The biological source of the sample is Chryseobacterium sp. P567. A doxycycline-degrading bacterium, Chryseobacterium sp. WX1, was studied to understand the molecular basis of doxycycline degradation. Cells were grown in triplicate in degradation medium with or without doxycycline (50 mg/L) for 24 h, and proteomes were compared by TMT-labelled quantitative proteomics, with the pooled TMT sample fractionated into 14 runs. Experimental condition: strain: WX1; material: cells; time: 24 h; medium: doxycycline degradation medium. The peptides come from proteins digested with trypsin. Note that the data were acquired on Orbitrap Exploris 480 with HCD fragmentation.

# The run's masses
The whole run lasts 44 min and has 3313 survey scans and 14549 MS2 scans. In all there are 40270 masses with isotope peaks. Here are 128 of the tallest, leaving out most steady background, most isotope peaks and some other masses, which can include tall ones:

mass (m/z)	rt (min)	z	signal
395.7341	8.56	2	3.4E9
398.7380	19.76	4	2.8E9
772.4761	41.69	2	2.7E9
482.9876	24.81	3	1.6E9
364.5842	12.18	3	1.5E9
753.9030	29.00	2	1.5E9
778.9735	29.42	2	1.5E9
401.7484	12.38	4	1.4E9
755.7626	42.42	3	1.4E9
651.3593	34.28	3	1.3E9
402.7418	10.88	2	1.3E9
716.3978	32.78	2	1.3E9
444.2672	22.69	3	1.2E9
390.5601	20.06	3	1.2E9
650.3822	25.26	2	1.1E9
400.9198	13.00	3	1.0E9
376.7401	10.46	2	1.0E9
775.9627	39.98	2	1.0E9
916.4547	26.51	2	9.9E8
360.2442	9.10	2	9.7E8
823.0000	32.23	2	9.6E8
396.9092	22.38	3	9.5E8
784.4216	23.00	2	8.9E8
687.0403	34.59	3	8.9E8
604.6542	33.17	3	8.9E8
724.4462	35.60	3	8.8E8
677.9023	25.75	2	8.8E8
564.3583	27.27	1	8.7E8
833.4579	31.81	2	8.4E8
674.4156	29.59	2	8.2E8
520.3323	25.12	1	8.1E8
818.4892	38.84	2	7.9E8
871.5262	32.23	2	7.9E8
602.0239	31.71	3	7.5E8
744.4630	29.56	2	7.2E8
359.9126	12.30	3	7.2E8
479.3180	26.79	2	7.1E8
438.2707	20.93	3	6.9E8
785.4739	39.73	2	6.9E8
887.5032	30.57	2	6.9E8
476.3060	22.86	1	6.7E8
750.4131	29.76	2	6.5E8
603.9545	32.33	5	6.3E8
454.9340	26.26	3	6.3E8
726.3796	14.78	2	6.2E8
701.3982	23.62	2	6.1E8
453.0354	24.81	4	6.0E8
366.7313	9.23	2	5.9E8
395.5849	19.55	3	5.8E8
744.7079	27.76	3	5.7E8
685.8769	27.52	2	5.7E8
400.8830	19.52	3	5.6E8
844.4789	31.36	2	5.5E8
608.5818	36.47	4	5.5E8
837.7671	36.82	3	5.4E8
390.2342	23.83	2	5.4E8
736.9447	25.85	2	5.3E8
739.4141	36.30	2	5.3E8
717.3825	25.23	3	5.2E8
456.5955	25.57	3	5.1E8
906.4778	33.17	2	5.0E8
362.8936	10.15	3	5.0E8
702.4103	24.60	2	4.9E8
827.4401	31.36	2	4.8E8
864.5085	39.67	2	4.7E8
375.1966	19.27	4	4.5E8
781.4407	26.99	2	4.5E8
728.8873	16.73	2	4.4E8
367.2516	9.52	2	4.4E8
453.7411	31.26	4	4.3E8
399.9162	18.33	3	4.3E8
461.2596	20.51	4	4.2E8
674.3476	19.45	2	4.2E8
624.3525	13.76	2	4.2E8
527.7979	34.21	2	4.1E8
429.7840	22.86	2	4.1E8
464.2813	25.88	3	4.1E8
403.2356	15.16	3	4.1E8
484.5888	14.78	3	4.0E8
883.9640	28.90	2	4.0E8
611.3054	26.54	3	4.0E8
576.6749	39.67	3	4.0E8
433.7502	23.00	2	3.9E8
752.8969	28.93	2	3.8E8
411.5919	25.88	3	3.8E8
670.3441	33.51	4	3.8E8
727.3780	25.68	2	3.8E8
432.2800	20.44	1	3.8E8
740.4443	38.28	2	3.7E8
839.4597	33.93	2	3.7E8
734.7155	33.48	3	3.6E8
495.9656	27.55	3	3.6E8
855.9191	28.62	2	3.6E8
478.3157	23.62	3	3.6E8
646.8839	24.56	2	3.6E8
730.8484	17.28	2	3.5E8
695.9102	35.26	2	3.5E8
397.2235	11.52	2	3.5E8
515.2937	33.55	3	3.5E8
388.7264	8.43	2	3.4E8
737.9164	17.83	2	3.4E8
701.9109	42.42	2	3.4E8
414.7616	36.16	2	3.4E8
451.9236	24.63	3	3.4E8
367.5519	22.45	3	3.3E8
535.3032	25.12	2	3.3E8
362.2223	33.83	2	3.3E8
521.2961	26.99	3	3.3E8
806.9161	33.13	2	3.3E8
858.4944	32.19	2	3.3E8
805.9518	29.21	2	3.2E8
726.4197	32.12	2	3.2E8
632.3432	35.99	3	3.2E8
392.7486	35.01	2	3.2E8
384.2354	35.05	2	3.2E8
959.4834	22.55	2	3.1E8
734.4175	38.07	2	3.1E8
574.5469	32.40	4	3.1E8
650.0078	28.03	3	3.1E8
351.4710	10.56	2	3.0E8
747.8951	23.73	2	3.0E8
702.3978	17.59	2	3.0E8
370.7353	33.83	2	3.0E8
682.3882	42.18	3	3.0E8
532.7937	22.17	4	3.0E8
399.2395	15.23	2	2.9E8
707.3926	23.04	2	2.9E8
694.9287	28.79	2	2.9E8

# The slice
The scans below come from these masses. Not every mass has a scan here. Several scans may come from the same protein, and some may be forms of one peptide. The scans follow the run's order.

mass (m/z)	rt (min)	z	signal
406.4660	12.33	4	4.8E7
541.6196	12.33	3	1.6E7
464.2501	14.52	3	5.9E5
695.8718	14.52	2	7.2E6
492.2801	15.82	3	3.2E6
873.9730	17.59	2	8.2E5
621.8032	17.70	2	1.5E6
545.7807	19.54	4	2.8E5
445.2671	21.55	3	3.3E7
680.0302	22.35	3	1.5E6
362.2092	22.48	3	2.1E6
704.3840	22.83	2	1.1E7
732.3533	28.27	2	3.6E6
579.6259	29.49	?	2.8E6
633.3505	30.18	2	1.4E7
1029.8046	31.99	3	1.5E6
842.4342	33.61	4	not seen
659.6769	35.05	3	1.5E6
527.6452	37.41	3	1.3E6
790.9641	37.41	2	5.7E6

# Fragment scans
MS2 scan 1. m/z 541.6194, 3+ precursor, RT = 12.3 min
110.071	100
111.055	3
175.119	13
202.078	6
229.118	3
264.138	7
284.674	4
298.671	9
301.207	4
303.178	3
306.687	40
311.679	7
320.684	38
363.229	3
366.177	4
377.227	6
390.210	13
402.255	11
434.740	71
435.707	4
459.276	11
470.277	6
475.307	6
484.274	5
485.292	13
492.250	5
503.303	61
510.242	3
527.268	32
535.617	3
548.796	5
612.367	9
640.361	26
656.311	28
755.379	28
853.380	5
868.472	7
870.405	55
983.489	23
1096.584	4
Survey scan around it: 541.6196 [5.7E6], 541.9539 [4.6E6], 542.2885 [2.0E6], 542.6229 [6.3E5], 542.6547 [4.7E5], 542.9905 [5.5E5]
Interpreted peaks:
175.119,y1
303.178,y2
390.210,y3
527.268,y4
264.138,y4 2+
656.311,y5
755.379,y6
870.405,y7
435.707,y7 2+
983.489,y8
492.250,y8 2+
301.207,b1
402.255,b2
503.303,b3
640.361,b4
320.684,b4 2+
377.227,b5 2+
868.472,b6
434.740,b6 2+
484.274,b7 2+
1096.584,b8
548.796,b8 2+
510.242,y4-NH3
853.380,y7-NH3
485.292,b3-H2O
311.679,b4-H2O 2+
475.307,a3
612.367,a4
535.617,prec-H2O 3+
229.118,LD internal
366.177,HLD internal
110.071,imm. H
Suggested sequence: [+229.1629]-ATTHLDVEHSQR [99%]

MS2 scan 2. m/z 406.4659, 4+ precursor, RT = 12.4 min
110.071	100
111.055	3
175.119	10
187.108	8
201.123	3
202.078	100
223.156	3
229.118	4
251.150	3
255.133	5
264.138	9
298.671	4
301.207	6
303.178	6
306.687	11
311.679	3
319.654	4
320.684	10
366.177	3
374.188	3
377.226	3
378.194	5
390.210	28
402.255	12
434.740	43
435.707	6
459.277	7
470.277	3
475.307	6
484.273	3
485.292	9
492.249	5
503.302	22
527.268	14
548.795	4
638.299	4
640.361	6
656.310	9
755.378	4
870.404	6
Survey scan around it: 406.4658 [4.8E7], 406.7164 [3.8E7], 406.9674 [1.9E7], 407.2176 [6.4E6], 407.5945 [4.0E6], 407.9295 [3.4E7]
Same neutral mass as scan 1, in a different charge state and at about the same time. Recurring here: scan 1's y3, y4, y4 2+, y5, y6, y7, y7 2+ and y8 2+.
Interpreted peaks:
175.119,y1
303.178,y2
390.210,y3
527.268,y4
264.138,y4 2+
656.310,y5
755.378,y6
378.194,y6 2+
870.404,y7
435.707,y7 2+
492.249,y8 2+
374.188,y9 3+
301.207,b1
402.255,b2
503.302,b3
640.361,b4
320.684,b4 2+
377.226,b5 2+
434.740,b6 2+
484.273,b7 2+
548.795,b8 2+
255.133,y4-H2O 2+
638.299,y5-H2O
319.654,y5-H2O 2+
485.292,b3-H2O
311.679,b4-H2O 2+
475.307,a3
201.123,LD-CO internal
223.156,HL-CO internal
229.118,LD internal
251.150,HL internal
366.177,HLD internal
110.071,imm. H
Suggested sequence: [+229.1629]-ATTHLDVEHSQR [99%]

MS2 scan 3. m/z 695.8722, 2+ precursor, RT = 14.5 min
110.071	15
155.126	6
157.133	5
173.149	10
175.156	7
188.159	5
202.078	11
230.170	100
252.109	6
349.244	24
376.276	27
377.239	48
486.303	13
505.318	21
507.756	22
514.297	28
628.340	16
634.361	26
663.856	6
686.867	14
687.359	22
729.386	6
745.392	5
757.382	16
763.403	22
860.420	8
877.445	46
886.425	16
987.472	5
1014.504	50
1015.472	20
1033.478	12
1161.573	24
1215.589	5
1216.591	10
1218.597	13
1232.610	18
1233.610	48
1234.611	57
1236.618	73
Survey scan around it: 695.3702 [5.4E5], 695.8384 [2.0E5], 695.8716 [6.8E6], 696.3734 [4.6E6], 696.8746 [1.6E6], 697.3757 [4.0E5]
Interpreted peaks:
376.276,y1
505.318,y2
634.361,y3
763.403,y4
877.445,y5
1014.504,y6
507.756,y6 2+
377.239,b1
514.297,b2
628.340,b3
757.382,b4
886.425,b5
1015.472,b6
745.392,y4-H2O
860.420,y5-NH3
349.244,a1
486.303,a2
729.386,a4
987.472,a6
686.867,prec-H2O 2+
687.359,prec-NH3 2+
252.109,HN internal
110.071,imm. H
230.170,tag ion
Suggested sequence: [+229.1629]-FHNEEEK[+229.1629] [99%]

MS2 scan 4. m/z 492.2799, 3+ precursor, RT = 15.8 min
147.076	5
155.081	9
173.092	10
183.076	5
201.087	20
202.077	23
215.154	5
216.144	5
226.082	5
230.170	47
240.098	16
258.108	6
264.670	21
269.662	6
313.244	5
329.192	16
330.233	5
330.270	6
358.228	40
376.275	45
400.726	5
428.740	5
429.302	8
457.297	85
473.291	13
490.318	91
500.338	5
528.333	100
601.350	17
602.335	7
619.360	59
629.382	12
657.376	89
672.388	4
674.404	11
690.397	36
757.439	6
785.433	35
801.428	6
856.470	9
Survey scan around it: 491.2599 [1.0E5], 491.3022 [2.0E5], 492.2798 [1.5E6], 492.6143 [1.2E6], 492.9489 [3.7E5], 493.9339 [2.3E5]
Interpreted peaks:
376.275,y1
490.318,y2
619.360,y3
690.397,y4
358.228,b1
457.297,b2
528.333,b3
657.376,b4
785.433,b5
856.470,b6
473.291,y2-NH3
601.350,y3-H2O
602.335,y3-NH3
672.388,y4-H2O
801.428,y5-NH3
400.726,y5-H2O 2+
330.233,a1
429.302,a2
500.338,a3
629.382,a4
757.439,a5
173.092,AE-CO internal
183.076,AE-H2O internal
201.087,AE internal
240.098,EQ-H2O internal
258.108,EQ internal
230.170,tag ion
Suggested sequence: [+229.1629]-QVAEQAENK[+229.1629] [99%]

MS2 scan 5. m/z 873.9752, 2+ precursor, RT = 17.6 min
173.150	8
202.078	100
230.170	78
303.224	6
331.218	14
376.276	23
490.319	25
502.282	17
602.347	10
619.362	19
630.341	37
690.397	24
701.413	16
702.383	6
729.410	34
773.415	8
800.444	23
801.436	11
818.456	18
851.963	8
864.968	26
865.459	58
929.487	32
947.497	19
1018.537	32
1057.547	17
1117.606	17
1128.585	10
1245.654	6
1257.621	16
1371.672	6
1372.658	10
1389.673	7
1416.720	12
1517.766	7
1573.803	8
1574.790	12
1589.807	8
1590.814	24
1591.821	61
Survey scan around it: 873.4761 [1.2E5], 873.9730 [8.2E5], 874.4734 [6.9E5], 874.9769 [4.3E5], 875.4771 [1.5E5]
Against scan 4, the neutral mass is about 272.12 Da heavier. Recurring here: scan 4's y1, y2, y3 and y4. Moved by the same mass: that scan's b1 to 630.341 (b4 here), b2 to 729.410 (b5 here), b3 to 800.444 (b6 here), b4 to 929.487 (b7 here), b5 to 1057.547 (b8 here).
Interpreted peaks:
376.276,y1
490.319,y2
619.362,y3
690.397,y4
818.456,y5
947.497,y6
1018.537,y7
1117.606,y8
1245.654,y9
1416.720,y11
331.218,b1
502.282,b3
630.341,b4
729.410,b5
800.444,b6
929.487,b7
1057.547,b8
1128.585,b9
1257.621,b10
1371.672,b11
801.436,y5-NH3
303.224,a1
602.347,a4
701.413,a5
864.968,prec-H2O 2+
865.459,prec-NH3 2+
230.170,tag ion
Suggested sequence: [+229.1629]-TGNQVAEQAENK[+229.1629] [99%]

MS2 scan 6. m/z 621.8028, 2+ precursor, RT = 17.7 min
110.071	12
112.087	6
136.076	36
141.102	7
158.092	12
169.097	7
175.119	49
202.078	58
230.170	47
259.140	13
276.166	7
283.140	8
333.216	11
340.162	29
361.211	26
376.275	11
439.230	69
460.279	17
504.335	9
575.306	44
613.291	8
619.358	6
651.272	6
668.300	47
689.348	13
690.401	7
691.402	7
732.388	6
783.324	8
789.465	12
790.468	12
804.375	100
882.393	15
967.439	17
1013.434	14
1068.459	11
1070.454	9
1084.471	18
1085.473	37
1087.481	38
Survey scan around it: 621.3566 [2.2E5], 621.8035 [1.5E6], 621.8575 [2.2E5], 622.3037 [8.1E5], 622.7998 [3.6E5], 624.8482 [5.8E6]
Interpreted peaks:
175.119,y1
276.166,y2
439.230,y3
668.300,y5
783.324,y6
882.393,y7
361.211,b1
460.279,b2
575.306,b3
689.348,b4
804.375,b5
967.439,b6
158.092,y1-NH3
259.140,y2-NH3
651.272,y5-NH3
333.216,a1
613.291,prec-NH3 2+
112.087,imm. R-NH3
136.076,imm. Y
230.170,tag ion
Suggested sequence: [+229.1629]-MVDNDYTR [99%]

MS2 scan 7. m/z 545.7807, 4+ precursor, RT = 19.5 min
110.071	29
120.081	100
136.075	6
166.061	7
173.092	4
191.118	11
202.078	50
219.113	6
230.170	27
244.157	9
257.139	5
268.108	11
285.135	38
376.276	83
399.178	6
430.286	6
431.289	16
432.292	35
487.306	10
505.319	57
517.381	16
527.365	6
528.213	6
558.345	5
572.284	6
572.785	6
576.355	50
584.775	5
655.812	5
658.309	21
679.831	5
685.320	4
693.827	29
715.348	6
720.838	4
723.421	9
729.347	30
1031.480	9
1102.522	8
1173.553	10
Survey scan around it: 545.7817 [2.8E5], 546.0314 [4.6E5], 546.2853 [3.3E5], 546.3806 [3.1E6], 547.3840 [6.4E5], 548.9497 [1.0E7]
Interpreted peaks:
376.276,y1
505.319,y2
576.355,y3
723.421,y4
285.135,b2
399.178,b3
572.284,b7 2+
658.309,b9 2+
693.827,b10 2+
729.347,b11 2+
487.306,y2-H2O
244.157,y2-H2O 2+
558.345,y3-H2O
685.320,b10-NH3 2+
720.838,b11-NH3 2+
257.139,a2
191.118,AF-CO internal
219.113,AF internal
110.071,imm. H
120.081,imm. F
230.170,tag ion
572.785,b7 2+ M+1
Suggested sequence: FHNEEEK[+229.1629]GDAAFAEK[+229.1629] [99%]

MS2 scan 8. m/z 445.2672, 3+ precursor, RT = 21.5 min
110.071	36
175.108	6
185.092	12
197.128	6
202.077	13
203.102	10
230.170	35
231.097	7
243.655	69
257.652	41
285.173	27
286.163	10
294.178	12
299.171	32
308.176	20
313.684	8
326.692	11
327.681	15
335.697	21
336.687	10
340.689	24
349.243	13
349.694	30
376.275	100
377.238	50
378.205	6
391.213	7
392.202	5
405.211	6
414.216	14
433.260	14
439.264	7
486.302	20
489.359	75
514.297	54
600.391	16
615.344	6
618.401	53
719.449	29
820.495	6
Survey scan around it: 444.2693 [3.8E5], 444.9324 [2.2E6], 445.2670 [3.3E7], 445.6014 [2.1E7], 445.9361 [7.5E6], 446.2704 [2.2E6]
Interpreted peaks:
376.275,y1
489.359,y2
618.401,y3
719.449,y4
820.495,y5
377.238,b1
514.297,b2
257.652,b2 2+
615.344,b3
308.176,b3 2+
600.391,y3-H2O
299.171,b3-H2O 2+
349.694,b4-H2O 2+
414.216,b5-H2O 2+
349.243,a1
486.302,a2
439.264,prec-H2O 3+
175.108,TT-CO internal
185.092,TT-H2O internal
203.102,TT internal
231.097,TE internal
110.071,imm. H
230.170,tag ion
Suggested sequence: [+229.1629]-FHTTEIK[+229.1629] [99%]

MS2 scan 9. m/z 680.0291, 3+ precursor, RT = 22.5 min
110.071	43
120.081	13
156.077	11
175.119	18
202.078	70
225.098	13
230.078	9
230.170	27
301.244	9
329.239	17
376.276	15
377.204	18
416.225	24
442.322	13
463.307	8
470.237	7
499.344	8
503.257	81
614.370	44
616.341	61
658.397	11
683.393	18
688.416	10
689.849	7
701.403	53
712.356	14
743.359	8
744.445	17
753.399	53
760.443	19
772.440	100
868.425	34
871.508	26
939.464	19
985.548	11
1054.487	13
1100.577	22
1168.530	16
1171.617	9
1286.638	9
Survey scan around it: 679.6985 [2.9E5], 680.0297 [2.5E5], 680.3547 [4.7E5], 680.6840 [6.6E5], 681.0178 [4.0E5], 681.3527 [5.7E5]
Interpreted peaks:
175.119,y1
416.225,y4
503.257,y5
616.341,y6
753.399,y7
377.204,y7 2+
329.239,b1
442.322,b2
499.344,b3
614.370,b4
701.403,b5
772.440,b6
871.508,b7
985.548,b8
1100.577,b9
1171.617,b10
683.393,b5-H2O
301.244,a1
744.445,a6
230.078,ND internal
110.071,imm. H
230.170,tag ion
Suggested sequence: [+229.1629]-VLGDSAVNDANHISGPSR [90%]

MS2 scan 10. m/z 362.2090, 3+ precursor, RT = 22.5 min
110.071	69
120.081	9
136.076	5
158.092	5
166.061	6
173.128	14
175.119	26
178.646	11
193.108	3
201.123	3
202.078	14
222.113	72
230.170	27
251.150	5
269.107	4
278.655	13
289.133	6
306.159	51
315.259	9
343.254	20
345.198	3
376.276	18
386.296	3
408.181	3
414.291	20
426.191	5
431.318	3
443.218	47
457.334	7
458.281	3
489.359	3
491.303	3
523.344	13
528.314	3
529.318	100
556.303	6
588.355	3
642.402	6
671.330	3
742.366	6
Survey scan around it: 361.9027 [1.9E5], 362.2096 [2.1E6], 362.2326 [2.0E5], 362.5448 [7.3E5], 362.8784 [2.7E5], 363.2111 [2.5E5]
Interpreted peaks:
175.119,y1
306.159,y2
443.218,y3
222.113,y3 2+
556.303,y4
278.655,y4 2+
671.330,y5
742.366,y6
343.254,b1
414.291,b2
529.318,b3
642.402,b4
158.092,y1-NH3
289.133,y2-NH3
426.191,y3-NH3
315.259,a1
386.296,a2
251.150,IH internal
269.107,HM internal
110.071,imm. H
230.170,tag ion
Suggested sequence: [+229.1629]-IADIHMR [99%]

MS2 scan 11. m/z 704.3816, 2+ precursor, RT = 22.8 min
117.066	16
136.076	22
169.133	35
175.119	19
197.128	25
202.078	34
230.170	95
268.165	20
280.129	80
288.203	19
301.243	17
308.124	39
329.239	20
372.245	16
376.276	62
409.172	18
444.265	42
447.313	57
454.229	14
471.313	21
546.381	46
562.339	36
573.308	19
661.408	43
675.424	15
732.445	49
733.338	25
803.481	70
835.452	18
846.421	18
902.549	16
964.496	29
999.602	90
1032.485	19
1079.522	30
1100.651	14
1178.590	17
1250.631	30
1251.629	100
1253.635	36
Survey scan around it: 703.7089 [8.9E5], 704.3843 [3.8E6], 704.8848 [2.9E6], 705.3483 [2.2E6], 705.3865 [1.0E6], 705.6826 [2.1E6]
Interpreted peaks:
376.276,y1
562.339,y3
675.424,y4
835.452,y5
964.496,y6
1079.522,y7
329.239,b1
444.265,b2
573.308,b3
733.338,b4
846.421,b5
1032.485,b7
301.243,a1
230.170,tag ion
Suggested sequence: [+229.1629]-VDEC[+57.0215]IGEK[+229.1629] [99%]

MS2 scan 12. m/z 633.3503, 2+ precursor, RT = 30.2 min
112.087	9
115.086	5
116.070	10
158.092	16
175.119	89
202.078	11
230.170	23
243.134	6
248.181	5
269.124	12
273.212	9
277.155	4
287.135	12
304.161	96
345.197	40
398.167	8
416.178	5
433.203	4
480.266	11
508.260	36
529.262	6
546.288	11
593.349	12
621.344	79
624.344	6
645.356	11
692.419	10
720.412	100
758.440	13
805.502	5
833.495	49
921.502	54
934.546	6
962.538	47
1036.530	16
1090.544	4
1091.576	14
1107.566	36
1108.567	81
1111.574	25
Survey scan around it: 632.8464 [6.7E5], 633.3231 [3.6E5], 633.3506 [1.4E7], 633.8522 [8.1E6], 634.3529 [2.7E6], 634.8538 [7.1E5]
Interpreted peaks:
175.119,y1
304.161,y2
433.203,y3
546.288,y4
645.356,y5
758.440,y6
921.502,y7
345.197,b1
508.260,b2
621.344,b3
720.412,b4
833.495,b5
962.538,b6
1091.576,b7
158.092,y1-NH3
287.135,y2-NH3
416.178,y3-NH3
529.262,y4-NH3
480.266,a2
593.349,a3
692.419,a4
805.502,a5
934.546,a6
624.344,prec-H2O 2+
243.134,LE internal
277.155,YL internal
112.087,imm. R-NH3
230.170,tag ion
Suggested sequence: [+229.1629]-DYLVLEER [99%]

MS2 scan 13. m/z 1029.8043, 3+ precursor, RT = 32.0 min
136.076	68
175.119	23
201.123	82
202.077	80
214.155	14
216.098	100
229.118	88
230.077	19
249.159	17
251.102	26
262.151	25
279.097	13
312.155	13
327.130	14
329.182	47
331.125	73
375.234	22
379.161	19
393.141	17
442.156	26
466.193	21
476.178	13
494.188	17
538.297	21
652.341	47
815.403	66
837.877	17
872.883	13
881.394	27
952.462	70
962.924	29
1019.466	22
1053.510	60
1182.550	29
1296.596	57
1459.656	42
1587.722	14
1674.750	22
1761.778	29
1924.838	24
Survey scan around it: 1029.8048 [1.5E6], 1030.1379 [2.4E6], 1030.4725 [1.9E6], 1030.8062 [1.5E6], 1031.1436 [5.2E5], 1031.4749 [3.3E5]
Interpreted peaks:
175.119,y1
262.151,y2
375.234,y3
538.297,y4
652.341,y5
815.403,y6
952.462,y7
1053.510,y8
1182.550,y9
1296.596,y10
1459.656,y11
1587.722,y12
1674.750,y13
837.877,y13 2+
1761.778,y14
881.394,y14 2+
1924.838,y15
962.924,y15 2+
1019.466,y16 2+
229.118,b2
872.883,y14-NH3 2+
312.155,b3-H2O
201.123,a2
216.098,TN internal
230.077,ND internal
251.102,YS internal
279.097,DY internal
329.182,SQI internal
331.125,DTN internal
379.161,YSQ internal
393.141,NDY internal
466.193,YSSQ internal
494.188,TNDY internal
136.076,imm. Y
Suggested sequence: IDTNDYSQIIYSSQYNETHYNYLSR [99%]

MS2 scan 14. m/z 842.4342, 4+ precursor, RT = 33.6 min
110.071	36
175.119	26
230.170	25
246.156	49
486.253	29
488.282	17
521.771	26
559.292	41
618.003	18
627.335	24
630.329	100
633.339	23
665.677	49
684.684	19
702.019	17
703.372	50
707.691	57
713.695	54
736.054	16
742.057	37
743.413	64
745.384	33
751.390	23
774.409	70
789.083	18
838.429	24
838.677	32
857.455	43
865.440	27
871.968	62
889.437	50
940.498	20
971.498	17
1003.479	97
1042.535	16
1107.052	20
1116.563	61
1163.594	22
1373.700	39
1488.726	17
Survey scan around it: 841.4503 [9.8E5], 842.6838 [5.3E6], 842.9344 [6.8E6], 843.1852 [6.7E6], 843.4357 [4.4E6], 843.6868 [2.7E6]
Interpreted peaks:
175.119,y1
246.156,y2
488.282,y4
703.372,y6
774.409,y7
889.437,y8
1003.479,y9
1116.563,y10
1373.700,y13
559.292,b3
630.329,b4
743.413,b5
857.455,b6
971.498,b7
1042.535,b8
871.968,b12 2+
940.498,b13 2+
627.335,b13 3+
110.071,imm. H
230.170,tag ion
Suggested sequence: [+229.1629]-EAEALNNALDK[+229.1629]DHNGSILNDASQIEAR [99%]

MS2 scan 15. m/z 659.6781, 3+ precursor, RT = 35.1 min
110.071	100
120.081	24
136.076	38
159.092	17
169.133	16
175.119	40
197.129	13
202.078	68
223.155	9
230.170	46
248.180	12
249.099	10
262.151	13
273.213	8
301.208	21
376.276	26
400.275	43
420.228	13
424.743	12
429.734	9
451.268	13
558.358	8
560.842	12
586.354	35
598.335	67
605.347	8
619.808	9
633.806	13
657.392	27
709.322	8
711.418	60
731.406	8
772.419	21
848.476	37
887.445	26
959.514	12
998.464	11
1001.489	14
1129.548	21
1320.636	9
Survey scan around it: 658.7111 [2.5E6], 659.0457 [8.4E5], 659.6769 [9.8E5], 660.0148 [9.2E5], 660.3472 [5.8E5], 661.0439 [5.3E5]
Interpreted peaks:
175.119,y1
451.268,y3
598.335,y4
711.418,y5
848.476,y6
424.743,y6 2+
1320.636,y10
301.208,b1
400.275,b2
586.354,b3
657.392,b4
1129.548,b8
633.806,b9 2+
959.514,y7-H2O
273.213,a1
558.358,a3
110.071,imm. H
120.081,imm. F
136.076,imm. Y
159.092,imm. W
230.170,tag ion
Suggested sequence: [+229.1629]-AVWANDNEHIFYIR [98%]

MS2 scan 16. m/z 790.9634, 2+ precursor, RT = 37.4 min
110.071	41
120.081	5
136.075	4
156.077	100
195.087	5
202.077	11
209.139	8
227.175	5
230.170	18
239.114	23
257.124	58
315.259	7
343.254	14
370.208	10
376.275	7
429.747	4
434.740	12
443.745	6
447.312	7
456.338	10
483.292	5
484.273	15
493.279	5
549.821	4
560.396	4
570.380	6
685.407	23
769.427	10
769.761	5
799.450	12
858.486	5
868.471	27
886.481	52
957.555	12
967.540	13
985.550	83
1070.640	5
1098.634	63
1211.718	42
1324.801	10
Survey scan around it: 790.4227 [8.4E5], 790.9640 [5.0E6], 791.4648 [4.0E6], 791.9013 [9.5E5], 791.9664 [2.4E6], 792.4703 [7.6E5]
Interpreted peaks:
156.077,y1
257.124,y2
370.208,y3
483.292,y4
343.254,b1
456.338,b2
570.380,b3
685.407,b4
799.450,b6
886.481,b7
985.550,b8
1098.634,b9
1211.718,b10
1324.801,b11
239.114,y2-H2O
868.471,b7-H2O
967.540,b8-H2O
315.259,a1
858.486,a7
957.555,a8
1070.640,a9
227.175,IL internal
110.071,imm. H
230.170,tag ion
Suggested sequence: [+229.1629]-ILNDGGSVILITH [99%]

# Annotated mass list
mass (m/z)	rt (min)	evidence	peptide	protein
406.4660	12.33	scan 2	[+229.1629]-ATTHLDVEHSQR	Vgr family protein (A0A411DN57)
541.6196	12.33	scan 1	[+229.1629]-ATTHLDVEHSQR	Vgr family protein (A0A411DN57)
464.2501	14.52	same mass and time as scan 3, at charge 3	[+229.1629]-FHNEEEK[+229.1629]	pgk
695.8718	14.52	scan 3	[+229.1629]-FHNEEEK[+229.1629]	pgk
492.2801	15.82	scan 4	[+229.1629]-QVAEQAENK[+229.1629]	DUF937 domain-containing protein (A0A411DI01)
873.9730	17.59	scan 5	[+229.1629]-TGNQVAEQAENK[+229.1629]	DUF937 domain-containing protein (A0A411DI01)
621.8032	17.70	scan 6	[+229.1629]-MVDNDYTR	Vgr family protein (A0A411DN57)
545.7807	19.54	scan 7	FHNEEEK[+229.1629]GDAAFAEK[+229.1629]	pgk
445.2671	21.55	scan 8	[+229.1629]-FHTTEIK[+229.1629]	GNAT family N-acetyltransferase (A0A411DSB5)
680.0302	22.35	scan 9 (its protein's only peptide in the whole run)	[+229.1629]-VLGDSAVNDANHISGPSR	Beta-ketoacyl synthase (A0A411DNW5) (rests on one peptide)
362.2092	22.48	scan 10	[+229.1629]-IADIHMR	Vgr family protein (A0A411DN57)
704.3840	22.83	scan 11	[+229.1629]-VDEC[+57.0215]IGEK[+229.1629]	pgk
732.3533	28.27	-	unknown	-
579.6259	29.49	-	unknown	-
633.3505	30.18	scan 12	[+229.1629]-DYLVLEER	Proline-specific endopeptidase (A0A411DRD6)
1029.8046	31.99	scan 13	IDTNDYSQIIYSSQYNETHYNYLSR	Vgr family protein (A0A411DN57)
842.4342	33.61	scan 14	[+229.1629]-EAEALNNALDK[+229.1629]DHNGSILNDASQIEAR	DUF937 domain-containing protein (A0A411DI01)
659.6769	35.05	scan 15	[+229.1629]-AVWANDNEHIFYIR	Proline-specific endopeptidase (A0A411DRD6) (or a close relative)
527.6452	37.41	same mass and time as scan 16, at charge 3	[+229.1629]-ILNDGGSVILITH	pgk
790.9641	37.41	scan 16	[+229.1629]-ILNDGGSVILITH	pgk

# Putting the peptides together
- Scans 1, 2, 6, 10 and 13: 4 peptides of Vgr family protein (EU348_11690, A0A411DN57, Chryseobacterium indologenes). These scans cover residues 175-199, 299-310, 337-343 and 594-601 of its 641 residues.
- Scans 3, 7, 11 and 16: 4 peptides of Phosphoglycerate kinase (pgk, A0A411DS32, Chryseobacterium indologenes). These scans cover residues 46-58, 90-97 and 118-132 of its 396 residues.
- Scans 4, 5 and 14: 3 peptides of DUF937 domain-containing protein (EU348_02055, A0A411DI01, Chryseobacterium indologenes). These scans cover residues 11-22 and 54-80 of its 218 residues.
- Scans 12 and 15: 2 peptides of Proline-specific endopeptidase (EU348_17750, A0A411DRD6, Chryseobacterium indologenes). These scans cover residues 174-187 and 325-332 of its 680 residues. 1 of the peptides could also come from a close relative.